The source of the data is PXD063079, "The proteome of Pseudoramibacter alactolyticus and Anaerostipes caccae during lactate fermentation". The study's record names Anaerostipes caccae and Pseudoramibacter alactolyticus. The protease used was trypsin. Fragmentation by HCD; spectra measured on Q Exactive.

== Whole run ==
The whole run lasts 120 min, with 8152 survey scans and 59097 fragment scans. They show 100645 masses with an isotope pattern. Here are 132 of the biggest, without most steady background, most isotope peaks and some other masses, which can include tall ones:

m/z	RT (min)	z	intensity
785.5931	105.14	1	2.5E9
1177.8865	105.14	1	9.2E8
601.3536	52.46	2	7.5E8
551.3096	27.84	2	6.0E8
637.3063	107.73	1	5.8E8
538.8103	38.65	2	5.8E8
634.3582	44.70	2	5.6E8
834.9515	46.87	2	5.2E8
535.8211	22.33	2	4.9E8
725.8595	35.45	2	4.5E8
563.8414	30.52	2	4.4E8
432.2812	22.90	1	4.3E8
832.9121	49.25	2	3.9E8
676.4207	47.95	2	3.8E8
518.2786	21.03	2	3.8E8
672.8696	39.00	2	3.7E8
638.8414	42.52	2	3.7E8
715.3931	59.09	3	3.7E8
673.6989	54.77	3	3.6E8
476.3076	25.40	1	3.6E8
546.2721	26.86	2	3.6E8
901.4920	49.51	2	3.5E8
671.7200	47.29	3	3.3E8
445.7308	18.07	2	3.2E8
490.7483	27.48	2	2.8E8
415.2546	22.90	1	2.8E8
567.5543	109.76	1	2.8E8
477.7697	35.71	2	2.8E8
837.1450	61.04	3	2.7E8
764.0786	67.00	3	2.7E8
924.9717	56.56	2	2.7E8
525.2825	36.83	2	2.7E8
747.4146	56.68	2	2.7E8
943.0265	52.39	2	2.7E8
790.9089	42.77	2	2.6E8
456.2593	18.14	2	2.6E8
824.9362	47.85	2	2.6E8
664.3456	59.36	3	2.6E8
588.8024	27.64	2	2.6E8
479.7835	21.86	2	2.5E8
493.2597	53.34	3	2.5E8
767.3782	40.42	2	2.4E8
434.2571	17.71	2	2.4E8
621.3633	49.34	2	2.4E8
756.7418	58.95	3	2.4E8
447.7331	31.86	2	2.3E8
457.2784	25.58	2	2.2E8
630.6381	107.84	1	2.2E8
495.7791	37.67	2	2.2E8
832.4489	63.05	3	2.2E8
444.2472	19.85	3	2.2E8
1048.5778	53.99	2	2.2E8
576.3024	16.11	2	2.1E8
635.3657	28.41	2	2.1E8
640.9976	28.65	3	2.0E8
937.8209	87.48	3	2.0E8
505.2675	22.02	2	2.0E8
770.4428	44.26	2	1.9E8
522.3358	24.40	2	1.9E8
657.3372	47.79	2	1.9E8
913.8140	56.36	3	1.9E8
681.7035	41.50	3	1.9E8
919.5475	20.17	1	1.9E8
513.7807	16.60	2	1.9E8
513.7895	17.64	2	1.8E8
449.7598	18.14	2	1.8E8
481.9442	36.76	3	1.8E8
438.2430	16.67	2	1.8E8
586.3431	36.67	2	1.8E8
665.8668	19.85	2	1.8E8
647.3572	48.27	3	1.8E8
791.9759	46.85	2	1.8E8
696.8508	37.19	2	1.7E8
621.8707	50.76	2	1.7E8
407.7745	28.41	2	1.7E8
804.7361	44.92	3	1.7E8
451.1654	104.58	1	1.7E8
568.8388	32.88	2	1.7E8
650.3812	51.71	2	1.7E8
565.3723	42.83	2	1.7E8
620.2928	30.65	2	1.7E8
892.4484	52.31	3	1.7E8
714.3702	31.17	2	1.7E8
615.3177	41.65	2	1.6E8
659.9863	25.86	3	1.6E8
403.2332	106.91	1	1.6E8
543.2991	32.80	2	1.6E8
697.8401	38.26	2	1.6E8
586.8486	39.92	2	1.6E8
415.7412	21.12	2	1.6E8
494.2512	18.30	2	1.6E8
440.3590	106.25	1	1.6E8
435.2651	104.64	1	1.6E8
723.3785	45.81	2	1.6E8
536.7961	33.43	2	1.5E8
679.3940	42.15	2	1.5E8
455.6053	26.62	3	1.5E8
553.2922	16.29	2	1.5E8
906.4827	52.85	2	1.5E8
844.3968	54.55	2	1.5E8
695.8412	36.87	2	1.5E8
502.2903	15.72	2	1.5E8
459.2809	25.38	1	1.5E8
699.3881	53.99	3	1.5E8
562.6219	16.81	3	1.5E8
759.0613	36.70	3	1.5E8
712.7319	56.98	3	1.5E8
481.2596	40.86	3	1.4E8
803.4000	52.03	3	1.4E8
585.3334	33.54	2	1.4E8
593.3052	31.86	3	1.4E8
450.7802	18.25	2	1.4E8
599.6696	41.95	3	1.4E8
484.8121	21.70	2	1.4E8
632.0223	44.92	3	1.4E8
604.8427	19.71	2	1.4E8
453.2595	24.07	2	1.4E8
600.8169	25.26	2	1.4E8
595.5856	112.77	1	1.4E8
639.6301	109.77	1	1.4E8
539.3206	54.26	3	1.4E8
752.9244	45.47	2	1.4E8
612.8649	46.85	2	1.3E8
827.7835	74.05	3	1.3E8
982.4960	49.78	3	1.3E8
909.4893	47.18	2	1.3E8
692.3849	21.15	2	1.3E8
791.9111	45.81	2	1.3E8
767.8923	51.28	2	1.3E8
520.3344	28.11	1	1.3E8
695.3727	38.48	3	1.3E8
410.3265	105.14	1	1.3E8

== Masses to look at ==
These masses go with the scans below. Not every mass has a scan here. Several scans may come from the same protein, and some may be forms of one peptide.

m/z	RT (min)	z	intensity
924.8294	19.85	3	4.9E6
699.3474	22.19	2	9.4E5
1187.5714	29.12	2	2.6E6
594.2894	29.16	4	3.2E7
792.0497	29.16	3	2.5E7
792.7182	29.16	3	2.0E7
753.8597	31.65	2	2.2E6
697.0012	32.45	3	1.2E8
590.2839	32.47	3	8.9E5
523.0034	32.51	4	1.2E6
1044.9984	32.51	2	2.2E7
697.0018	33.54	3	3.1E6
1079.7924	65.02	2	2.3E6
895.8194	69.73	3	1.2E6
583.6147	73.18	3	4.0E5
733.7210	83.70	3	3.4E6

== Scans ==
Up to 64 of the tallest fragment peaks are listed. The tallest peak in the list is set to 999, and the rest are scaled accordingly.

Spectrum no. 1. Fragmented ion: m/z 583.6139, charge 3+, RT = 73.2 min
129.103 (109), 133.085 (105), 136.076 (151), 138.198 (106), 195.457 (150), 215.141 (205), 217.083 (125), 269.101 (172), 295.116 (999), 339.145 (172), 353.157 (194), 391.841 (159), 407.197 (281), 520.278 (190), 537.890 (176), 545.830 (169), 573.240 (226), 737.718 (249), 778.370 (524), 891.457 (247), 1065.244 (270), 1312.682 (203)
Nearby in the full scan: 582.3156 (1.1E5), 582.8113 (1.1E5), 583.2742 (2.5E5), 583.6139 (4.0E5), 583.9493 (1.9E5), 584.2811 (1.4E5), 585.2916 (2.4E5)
Peak identities: 407.197 y3 | 520.278 y4 | 778.370 y6 | 891.457 y7 | 217.083 b2 | 129.103 y1-18
Best candidate: SEENLADVIEELMEK
Chance of being right: 90%
Protein: Probable tRNA sulfurtransferase (thiI, B0MDZ3, Anaerostipes caccae)

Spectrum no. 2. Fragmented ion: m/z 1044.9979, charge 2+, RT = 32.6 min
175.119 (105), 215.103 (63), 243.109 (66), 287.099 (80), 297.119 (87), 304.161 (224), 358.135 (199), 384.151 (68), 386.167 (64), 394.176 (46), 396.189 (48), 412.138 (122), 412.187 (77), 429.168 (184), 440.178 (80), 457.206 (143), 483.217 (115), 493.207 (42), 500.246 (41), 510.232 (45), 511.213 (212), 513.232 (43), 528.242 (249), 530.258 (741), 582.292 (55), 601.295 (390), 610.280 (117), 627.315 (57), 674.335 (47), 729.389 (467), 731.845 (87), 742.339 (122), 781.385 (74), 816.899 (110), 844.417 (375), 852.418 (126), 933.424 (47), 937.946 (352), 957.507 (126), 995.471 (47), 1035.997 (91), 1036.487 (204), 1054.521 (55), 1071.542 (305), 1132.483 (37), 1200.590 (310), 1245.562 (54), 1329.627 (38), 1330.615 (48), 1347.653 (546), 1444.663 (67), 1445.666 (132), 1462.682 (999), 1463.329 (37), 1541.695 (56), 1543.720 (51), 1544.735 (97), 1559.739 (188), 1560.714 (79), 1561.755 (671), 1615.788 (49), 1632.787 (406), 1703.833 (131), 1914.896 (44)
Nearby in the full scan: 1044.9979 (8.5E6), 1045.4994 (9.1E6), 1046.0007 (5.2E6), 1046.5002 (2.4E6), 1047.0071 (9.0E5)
Peak identities: 175.119 y1 | 304.161 y2 | 530.258 y4 | 601.295 y5 | 729.389 y6 | 844.417 y7 | 957.507 y8 | 1071.542 y9 | 1200.590 y10 | 1347.653 y11 | 674.335 y11^2+ | 1462.682 y12 | 731.845 y12^2+ | 1561.755 y13 | 781.385 y13^2+ | 1632.787 y14 | 816.899 y14^2+ | 1703.833 y15 | 852.418 y15^2+ | 937.946 y17^2+ | 995.471 y18^2+ | 215.103 b2 | 386.167 b4 | 457.206 b5 | 528.242 b6 | 627.315 b7 | 742.339 b8 | 1132.483 b11 | 1245.562 b12 | 1559.739 b15 | 1914.896 b18 | 513.232 y4-17 | 1054.521 y9-17 | 1330.615 y11-17 | 1444.663 y12-18 | 1445.666 y12-17 | 1544.735 y13-17 | 440.178 b5-17 | 510.232 b6-18 | 511.213 b6-17 | 610.280 b7-17 | 500.246 a6 | 1035.997 precursor-18^2+ | 1036.487 precursor-17^2+ | 243.109 int. GNA | 287.099 int. DGN | 358.135 int. DGNA
Best candidate: VDGNAAVDFENIDKAPEER
Chance of being right: 99%
Protein: Elongation factor Tu (tuf, B0MHF0, Anaerostipes caccae)

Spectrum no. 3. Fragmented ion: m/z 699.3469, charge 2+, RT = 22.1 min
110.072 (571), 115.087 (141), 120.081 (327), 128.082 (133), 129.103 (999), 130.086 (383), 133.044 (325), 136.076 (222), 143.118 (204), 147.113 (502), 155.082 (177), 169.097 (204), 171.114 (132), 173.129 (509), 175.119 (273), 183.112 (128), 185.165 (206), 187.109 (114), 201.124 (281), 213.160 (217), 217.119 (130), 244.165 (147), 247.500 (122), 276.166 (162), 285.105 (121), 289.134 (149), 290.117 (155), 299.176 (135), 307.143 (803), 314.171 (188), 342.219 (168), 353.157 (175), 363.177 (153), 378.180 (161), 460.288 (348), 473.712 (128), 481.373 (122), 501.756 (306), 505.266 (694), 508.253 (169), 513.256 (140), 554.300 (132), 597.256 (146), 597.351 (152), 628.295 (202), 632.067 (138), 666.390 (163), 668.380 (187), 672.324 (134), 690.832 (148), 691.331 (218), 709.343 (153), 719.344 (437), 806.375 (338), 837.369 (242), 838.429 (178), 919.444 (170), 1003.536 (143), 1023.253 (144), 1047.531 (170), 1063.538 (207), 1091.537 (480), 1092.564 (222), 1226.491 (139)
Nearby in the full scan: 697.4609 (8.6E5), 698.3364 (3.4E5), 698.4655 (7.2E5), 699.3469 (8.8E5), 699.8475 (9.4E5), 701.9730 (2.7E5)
Peak identities: 147.113 y1 | 307.143 y2 | 378.180 y3 | 719.344 b6 | 806.375 b7 | 1091.537 b10 | 129.103 y1-18 | 130.086 y1-17 | 289.134 y2-18 | 290.117 y2-17 | 501.756 b9-18^2+ | 690.832 precursor-17^2+ | 133.044 C(cam) immonium | 136.076 Y immonium | 691.331 precursor-17^2+ isotope
Best candidate: RGYNIDSITAC[+57.0215]K
Chance of being right: 85%
Protein: Acetolactate synthase small subunit (ilvN, B0MCX6, Anaerostipes caccae)

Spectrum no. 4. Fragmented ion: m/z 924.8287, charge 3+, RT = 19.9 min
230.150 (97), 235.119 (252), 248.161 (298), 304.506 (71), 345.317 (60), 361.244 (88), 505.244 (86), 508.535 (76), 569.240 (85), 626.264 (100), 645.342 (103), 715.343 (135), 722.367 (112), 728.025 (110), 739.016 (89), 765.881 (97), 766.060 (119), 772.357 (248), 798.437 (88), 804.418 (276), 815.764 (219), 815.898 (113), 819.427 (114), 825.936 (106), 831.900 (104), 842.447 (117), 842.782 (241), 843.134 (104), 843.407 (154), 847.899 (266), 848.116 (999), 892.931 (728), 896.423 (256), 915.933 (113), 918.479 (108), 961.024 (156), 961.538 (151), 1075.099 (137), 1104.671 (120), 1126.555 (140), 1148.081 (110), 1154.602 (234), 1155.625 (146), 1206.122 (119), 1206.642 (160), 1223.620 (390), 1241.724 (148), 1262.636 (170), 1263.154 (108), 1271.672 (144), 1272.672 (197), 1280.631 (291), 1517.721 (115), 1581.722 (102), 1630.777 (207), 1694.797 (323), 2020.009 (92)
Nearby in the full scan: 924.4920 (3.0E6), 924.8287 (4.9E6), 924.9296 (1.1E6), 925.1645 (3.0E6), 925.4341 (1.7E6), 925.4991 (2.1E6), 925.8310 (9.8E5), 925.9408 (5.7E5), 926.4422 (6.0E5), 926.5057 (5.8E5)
Peak identities: 248.161 y2 | 361.244 y3 | 1104.671 y11 | 1241.724 y12 | 961.024 y19^2+ | 1154.602 y22^2+ | 815.764 y23^3+ | 1271.672 y24^2+ | 848.116 y24^3+ | 230.150 b2 | 505.244 b9^2+ | 765.881 b14^2+ | 1206.122 b23^2+ | 1262.636 b24^2+ | 1263.154 y24-17^2+ | 1126.555 b21-17^2+ | 918.479 precursor-18^3+
Best candidate: TKPHC[+57.0215]NIGTIGHVDHGKTTLTAAITK via the M+1 peak
Chance of being right: 90%
Protein: Elongation factor Tu (tuf, B0MHF0, Anaerostipes caccae)

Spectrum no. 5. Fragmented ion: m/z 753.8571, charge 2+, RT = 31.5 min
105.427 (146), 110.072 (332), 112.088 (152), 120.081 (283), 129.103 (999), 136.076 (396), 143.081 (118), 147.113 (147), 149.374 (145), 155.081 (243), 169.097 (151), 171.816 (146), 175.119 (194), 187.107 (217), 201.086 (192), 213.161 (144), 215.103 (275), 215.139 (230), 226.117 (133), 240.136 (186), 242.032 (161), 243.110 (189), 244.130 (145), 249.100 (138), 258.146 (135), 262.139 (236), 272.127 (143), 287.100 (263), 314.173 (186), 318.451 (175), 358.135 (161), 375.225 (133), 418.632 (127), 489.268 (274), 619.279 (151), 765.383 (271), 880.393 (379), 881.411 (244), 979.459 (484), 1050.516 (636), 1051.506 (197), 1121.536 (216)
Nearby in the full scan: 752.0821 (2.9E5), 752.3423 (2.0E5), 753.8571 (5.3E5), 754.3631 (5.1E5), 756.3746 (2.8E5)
Compared with scan 2, this peptide measures about 582.28 Da lighter. Shared peaks include scan 2's b2. Shifted by that mass: that scan's y6 to 147.113 (y1 here), y7 to 262.139 (y2 here), y8 to 375.225 (y3 here), y9 to 489.268 (y4 here), y11 to 765.383 (y6 here).
Peak identities: 147.113 y1 | 262.139 y2 | 375.225 y3 | 489.268 y4 | 765.383 y6 | 880.393 y7 | 979.459 y8 | 1050.516 y9 | 1121.536 y10 | 215.103 b2 | 272.127 b3 | 129.103 y1-18 | 187.107 a2 | 244.130 a3 | 243.110 int. GNA | 287.100 int. DGN | 358.135 int. DGNA | 120.081 F immonium
Best candidate: VDGNAAVDFENIDK
Chance of being right: 99%
Protein: Elongation factor Tu (tuf, B0MHF0, Anaerostipes caccae)

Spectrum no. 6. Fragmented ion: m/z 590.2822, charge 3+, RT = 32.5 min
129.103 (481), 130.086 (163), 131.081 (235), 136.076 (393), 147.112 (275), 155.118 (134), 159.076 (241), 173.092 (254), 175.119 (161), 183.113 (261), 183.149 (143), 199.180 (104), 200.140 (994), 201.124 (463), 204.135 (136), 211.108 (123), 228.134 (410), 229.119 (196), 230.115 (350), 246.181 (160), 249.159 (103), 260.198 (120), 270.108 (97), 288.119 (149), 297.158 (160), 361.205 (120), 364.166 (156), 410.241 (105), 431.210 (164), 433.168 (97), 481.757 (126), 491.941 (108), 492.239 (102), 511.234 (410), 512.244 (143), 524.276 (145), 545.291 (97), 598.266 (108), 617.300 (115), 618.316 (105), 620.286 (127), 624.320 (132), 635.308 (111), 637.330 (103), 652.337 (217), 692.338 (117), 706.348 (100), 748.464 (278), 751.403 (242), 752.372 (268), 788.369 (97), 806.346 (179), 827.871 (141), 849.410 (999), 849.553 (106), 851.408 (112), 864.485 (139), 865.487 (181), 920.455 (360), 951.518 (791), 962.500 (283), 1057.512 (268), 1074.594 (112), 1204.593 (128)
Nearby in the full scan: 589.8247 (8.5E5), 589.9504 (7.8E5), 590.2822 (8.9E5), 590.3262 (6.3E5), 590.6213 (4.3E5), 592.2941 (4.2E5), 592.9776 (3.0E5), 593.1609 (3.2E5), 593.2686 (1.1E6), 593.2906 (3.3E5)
Peak identities: 175.119 y1 | 492.239 y4 | 752.372 y6 | 849.410 y7 | 920.455 y8 | 1057.512 y9 | 1204.593 y10 | 827.871 y14^2+ | 229.119 b2 | 211.108 b2-18 | 788.369 b14-18^2+ | 201.124 a2 | 270.108 int. DAT-18 | 288.119 int. DAT | 136.076 Y immonium
Best candidate: IDATYFHAPPYTSER via the M+1 peak
Chance of being right: 99%
Protein: Probable tRNA sulfurtransferase (thiI, B0MDZ3, Anaerostipes caccae)

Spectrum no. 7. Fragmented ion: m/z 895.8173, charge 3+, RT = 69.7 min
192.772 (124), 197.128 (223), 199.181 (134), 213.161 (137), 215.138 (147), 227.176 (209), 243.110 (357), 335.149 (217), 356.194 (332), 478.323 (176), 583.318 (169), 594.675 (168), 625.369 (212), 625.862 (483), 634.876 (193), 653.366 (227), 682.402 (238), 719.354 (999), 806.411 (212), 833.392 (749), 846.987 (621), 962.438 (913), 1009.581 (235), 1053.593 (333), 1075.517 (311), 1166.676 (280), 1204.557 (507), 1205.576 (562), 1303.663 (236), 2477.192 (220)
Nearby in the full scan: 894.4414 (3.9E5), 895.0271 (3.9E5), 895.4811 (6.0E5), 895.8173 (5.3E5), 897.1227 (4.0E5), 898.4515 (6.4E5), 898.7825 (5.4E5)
Peak identities: 335.149 y2 | 719.354 y6 | 833.392 y7 | 962.438 y8 | 1075.517 y9 | 1204.557 y10 | 243.110 b2 | 356.194 b3 | 1053.593 b9 | 1166.676 b10 | 625.369 b11-18^2+ | 682.402 b12-17^2+ | 197.128 int. IT-18 | 199.181 int. LI-28 | 213.161 int. VI | 215.138 int. IT | 227.176 int. LI
Best candidate: NQLIKLEDVITLVELENPTSVC[+57.0215]R via the M+2 peak
Chance of being right: 90%
Protein: Acetolactate synthase small subunit (ilvN, B0MCX6, Anaerostipes caccae)

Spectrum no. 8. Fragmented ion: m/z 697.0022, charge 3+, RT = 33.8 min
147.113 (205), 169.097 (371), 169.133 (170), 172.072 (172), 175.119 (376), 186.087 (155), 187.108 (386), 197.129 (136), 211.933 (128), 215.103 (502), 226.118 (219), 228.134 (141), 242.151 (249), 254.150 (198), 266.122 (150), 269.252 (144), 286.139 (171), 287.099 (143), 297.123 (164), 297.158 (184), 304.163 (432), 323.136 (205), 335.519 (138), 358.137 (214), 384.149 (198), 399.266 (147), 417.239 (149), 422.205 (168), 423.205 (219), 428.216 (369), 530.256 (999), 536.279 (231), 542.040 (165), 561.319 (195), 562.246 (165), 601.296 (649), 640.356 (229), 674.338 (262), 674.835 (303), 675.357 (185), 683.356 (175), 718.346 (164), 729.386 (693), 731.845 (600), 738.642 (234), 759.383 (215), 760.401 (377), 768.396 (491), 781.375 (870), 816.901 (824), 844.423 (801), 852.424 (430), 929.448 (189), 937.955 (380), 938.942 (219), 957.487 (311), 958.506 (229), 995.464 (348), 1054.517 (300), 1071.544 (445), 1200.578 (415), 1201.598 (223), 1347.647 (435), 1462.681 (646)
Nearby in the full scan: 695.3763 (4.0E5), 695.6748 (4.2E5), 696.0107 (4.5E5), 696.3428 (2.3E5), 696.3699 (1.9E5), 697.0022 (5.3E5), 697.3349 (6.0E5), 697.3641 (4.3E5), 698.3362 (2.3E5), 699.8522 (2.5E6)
The same neutral mass as scan 2, at another charge. Shared peaks include scan 2's y11^2+, y12, y12^2+, y13^2+, y14^2+, y15^2+, y17^2+ and y18^2+.
Peak identities: 175.119 y1 | 304.163 y2 | 530.256 y4 | 601.296 y5 | 729.386 y6 | 844.423 y7 | 957.487 y8 | 1071.544 y9 | 536.279 y9^2+ | 1200.578 y10 | 1347.647 y11 | 674.338 y11^2+ | 1462.681 y12 | 731.845 y12^2+ | 781.375 y13^2+ | 816.901 y14^2+ | 852.424 y15^2+ | 937.955 y17^2+ | 995.464 y18^2+ | 215.103 b2 | 1054.517 y9-17 | 929.448 y17-17^2+ | 187.108 a2 | 169.097 int. AP | 172.072 int. GN | 186.087 int. NA | 228.134 int. NI | 242.151 int. AAV | 286.139 int. AVD | 287.099 int. DGN | 358.137 int. DGNA | 674.835 y11^2+ isotope
Best candidate: VDGNAAVDFENIDKAPEER
Chance of being right: 99%
Protein: Elongation factor Tu (tuf, B0MHF0, Anaerostipes caccae)

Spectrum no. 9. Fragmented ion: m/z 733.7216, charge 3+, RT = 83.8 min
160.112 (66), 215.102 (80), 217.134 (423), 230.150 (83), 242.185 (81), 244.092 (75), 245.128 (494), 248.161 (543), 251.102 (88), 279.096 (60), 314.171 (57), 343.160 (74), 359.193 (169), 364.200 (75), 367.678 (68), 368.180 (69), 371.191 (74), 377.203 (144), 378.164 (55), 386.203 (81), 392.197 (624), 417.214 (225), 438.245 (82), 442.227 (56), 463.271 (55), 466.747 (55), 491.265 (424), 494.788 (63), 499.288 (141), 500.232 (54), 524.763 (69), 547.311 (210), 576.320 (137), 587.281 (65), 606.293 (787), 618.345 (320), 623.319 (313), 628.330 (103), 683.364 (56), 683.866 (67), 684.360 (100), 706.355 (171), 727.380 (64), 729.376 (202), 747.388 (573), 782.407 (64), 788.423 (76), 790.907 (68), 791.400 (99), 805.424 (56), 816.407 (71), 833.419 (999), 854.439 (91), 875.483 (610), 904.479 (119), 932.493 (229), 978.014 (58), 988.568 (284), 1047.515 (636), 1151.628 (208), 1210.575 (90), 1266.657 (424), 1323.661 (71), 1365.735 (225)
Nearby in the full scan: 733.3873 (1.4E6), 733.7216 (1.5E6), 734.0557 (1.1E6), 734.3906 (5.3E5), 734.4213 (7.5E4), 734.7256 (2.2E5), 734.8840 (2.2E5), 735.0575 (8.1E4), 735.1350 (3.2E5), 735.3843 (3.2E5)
Peak identities: no assignments
Best candidate: no confident match

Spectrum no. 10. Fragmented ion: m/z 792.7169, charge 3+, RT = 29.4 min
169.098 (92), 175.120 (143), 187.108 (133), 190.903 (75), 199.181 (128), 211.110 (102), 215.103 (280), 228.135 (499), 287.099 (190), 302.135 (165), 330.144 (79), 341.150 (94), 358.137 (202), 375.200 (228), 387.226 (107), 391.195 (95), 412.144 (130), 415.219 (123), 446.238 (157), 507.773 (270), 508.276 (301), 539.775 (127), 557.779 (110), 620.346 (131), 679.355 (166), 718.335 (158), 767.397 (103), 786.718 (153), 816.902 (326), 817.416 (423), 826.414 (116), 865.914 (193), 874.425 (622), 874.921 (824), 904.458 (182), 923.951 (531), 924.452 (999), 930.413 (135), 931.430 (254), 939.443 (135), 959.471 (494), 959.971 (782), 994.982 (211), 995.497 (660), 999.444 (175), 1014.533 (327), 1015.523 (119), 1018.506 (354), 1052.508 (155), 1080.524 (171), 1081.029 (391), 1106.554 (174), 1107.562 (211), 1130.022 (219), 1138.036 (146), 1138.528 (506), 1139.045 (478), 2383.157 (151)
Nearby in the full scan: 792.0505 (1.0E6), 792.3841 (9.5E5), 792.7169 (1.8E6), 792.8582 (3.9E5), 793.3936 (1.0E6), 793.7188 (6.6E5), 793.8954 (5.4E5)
Peak identities: 175.120 y1 | 1014.533 y8 | 507.773 y8^2+ | 816.902 y13^2+ | 874.425 y14^2+ | 923.951 y15^2+ | 959.471 y16^2+ | 994.982 y17^2+ | 1080.524 y19^2+ | 1138.036 y20^2+ | 215.103 b2 | 865.914 y14-17^2+ | 187.108 a2 | 287.099 int. DGN | 358.137 int. DGNA | 508.276 y8^2+ isotope | 874.921 y14^2+ isotope | 924.452 y15^2+ isotope | 959.971 y16^2+ isotope | 1081.029 y19^2+ isotope | 1138.528 y20^2+ isotope
Best candidate: VDGNAAVDFENIDKAPEERER via the M+2 peak
Chance of being right: 80%
Other possibilities: VDGN[+0.9840]AAVDFENIDKAPEERER via the M+1 peak 20%
Protein: Elongation factor Tu (tuf, B0MHF0, Anaerostipes caccae)

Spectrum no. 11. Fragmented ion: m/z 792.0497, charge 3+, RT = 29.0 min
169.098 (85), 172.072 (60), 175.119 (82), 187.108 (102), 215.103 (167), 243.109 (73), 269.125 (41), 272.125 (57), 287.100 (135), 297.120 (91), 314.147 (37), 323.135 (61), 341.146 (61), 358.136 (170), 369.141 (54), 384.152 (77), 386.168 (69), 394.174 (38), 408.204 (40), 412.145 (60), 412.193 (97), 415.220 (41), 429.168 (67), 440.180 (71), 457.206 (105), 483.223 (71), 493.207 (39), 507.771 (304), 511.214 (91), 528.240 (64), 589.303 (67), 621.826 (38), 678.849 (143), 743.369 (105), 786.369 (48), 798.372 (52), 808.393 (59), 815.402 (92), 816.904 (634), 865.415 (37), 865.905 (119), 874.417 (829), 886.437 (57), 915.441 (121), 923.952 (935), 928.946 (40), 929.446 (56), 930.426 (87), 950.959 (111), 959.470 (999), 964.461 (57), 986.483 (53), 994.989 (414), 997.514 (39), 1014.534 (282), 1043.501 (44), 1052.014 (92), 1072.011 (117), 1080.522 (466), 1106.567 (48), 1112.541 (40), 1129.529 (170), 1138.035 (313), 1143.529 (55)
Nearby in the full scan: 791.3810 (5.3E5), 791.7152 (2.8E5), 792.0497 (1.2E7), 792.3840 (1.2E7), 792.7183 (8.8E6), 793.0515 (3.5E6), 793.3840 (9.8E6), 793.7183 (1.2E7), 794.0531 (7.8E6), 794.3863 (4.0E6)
Against scan 8, the neutral mass is about 285.14 Da heavier. The peaks in common include that scan's b2 and y1. Shifted by that mass, divided by the ion's charge: that scan's y2 to 589.303 (y4 here), y4 to 815.402 (y6 here), y5 to 886.437 (y7 here), y6 to 1014.534 (y8 here), y9^2+ to 678.849 (y11^2+ here).
Peak identities: 175.119 y1 | 589.303 y4 | 815.402 y6 | 408.204 y6^2+ | 886.437 y7 | 1014.534 y8 | 507.771 y8^2+ | 621.826 y10^2+ | 678.849 y11^2+ | 743.369 y12^2+ | 816.904 y13^2+ | 874.417 y14^2+ | 923.952 y15^2+ | 959.470 y16^2+ | 994.989 y17^2+ | 1052.014 y18^2+ | 1080.522 y19^2+ | 1138.035 y20^2+ | 215.103 b2 | 272.125 b3 | 386.168 b4 | 457.206 b5 | 528.240 b6 | 798.372 y6-17 | 997.514 y8-17 | 1112.541 y9-17 | 808.393 y13-17^2+ | 865.415 y14-18^2+ | 865.905 y14-17^2+ | 915.441 y15-17^2+ | 950.959 y16-17^2+ | 986.483 y17-17^2+ | 1043.501 y18-17^2+ | 1072.011 y19-17^2+ | 1129.529 y20-17^2+ | 369.141 b4-17 | 440.180 b5-17 | 511.214 b6-17 | 187.108 a2 | 786.369 precursor-17^3+ | 169.098 int. AP | 172.072 int. GN | 243.109 int. GNA | 287.100 int. DGN | 314.147 int. GNAA | 358.136 int. DGNA
Best candidate: VDGNAAVDFENIDKAPEERER
Chance of being right: 99%
Protein: Elongation factor Tu (tuf, B0MHF0, Anaerostipes caccae)

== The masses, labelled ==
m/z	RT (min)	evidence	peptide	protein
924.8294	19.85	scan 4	TKPHC[+57.0215]NIGTIGHVDHGKTTLTAAITK via the M+1 peak	tuf
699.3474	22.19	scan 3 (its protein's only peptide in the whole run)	RGYNIDSITAC[+57.0215]K	ilvN (rests on one peptide)
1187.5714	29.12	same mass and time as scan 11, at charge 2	VDGNAAVDFENIDKAPEERER	tuf
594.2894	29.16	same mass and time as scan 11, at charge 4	VDGNAAVDFENIDKAPEERER	tuf
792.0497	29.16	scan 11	VDGNAAVDFENIDKAPEERER	tuf
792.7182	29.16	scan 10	VDGNAAVDFENIDKAPEERER via the M+2 peak (uncertain)	tuf
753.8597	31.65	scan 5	VDGNAAVDFENIDK	tuf
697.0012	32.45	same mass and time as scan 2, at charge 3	VDGNAAVDFENIDKAPEER	tuf
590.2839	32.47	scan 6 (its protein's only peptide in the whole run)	IDATYFHAPPYTSER via the M+1 peak	thiI (rests on one peptide)
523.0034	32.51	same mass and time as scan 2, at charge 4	VDGNAAVDFENIDKAPEER	tuf
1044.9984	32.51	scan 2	VDGNAAVDFENIDKAPEER	tuf
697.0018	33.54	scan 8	VDGNAAVDFENIDKAPEER	tuf
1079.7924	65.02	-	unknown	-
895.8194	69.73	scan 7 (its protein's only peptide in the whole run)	NQLIKLEDVITLVELENPTSVC[+57.0215]R via the M+2 peak	ilvN (rests on one peptide)
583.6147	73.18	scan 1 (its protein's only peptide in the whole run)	SEENLADVIEELMEK	thiI (rests on one peptide)
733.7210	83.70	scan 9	unknown	-

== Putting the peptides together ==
- Scans 1 and 6: 2 peptides of Probable tRNA sulfurtransferase (thiI, B0MDZ3, Anaerostipes caccae). These scans cover residues 206-220 and 367-381 of its 392 residues.
- Scans 2, 4, 5, 8, 10 and 11: 4 peptides of Elongation factor Tu (tuf, B0MHF0, Anaerostipes caccae). These scans cover residues 9-34 and 40-60 of its 397 residues.
- Scans 3 and 7: 2 peptides of Acetolactate synthase small subunit (ilvN, B0MCX6, Anaerostipes caccae). These scans cover residues 31-42 and 67-89 of its 170 residues.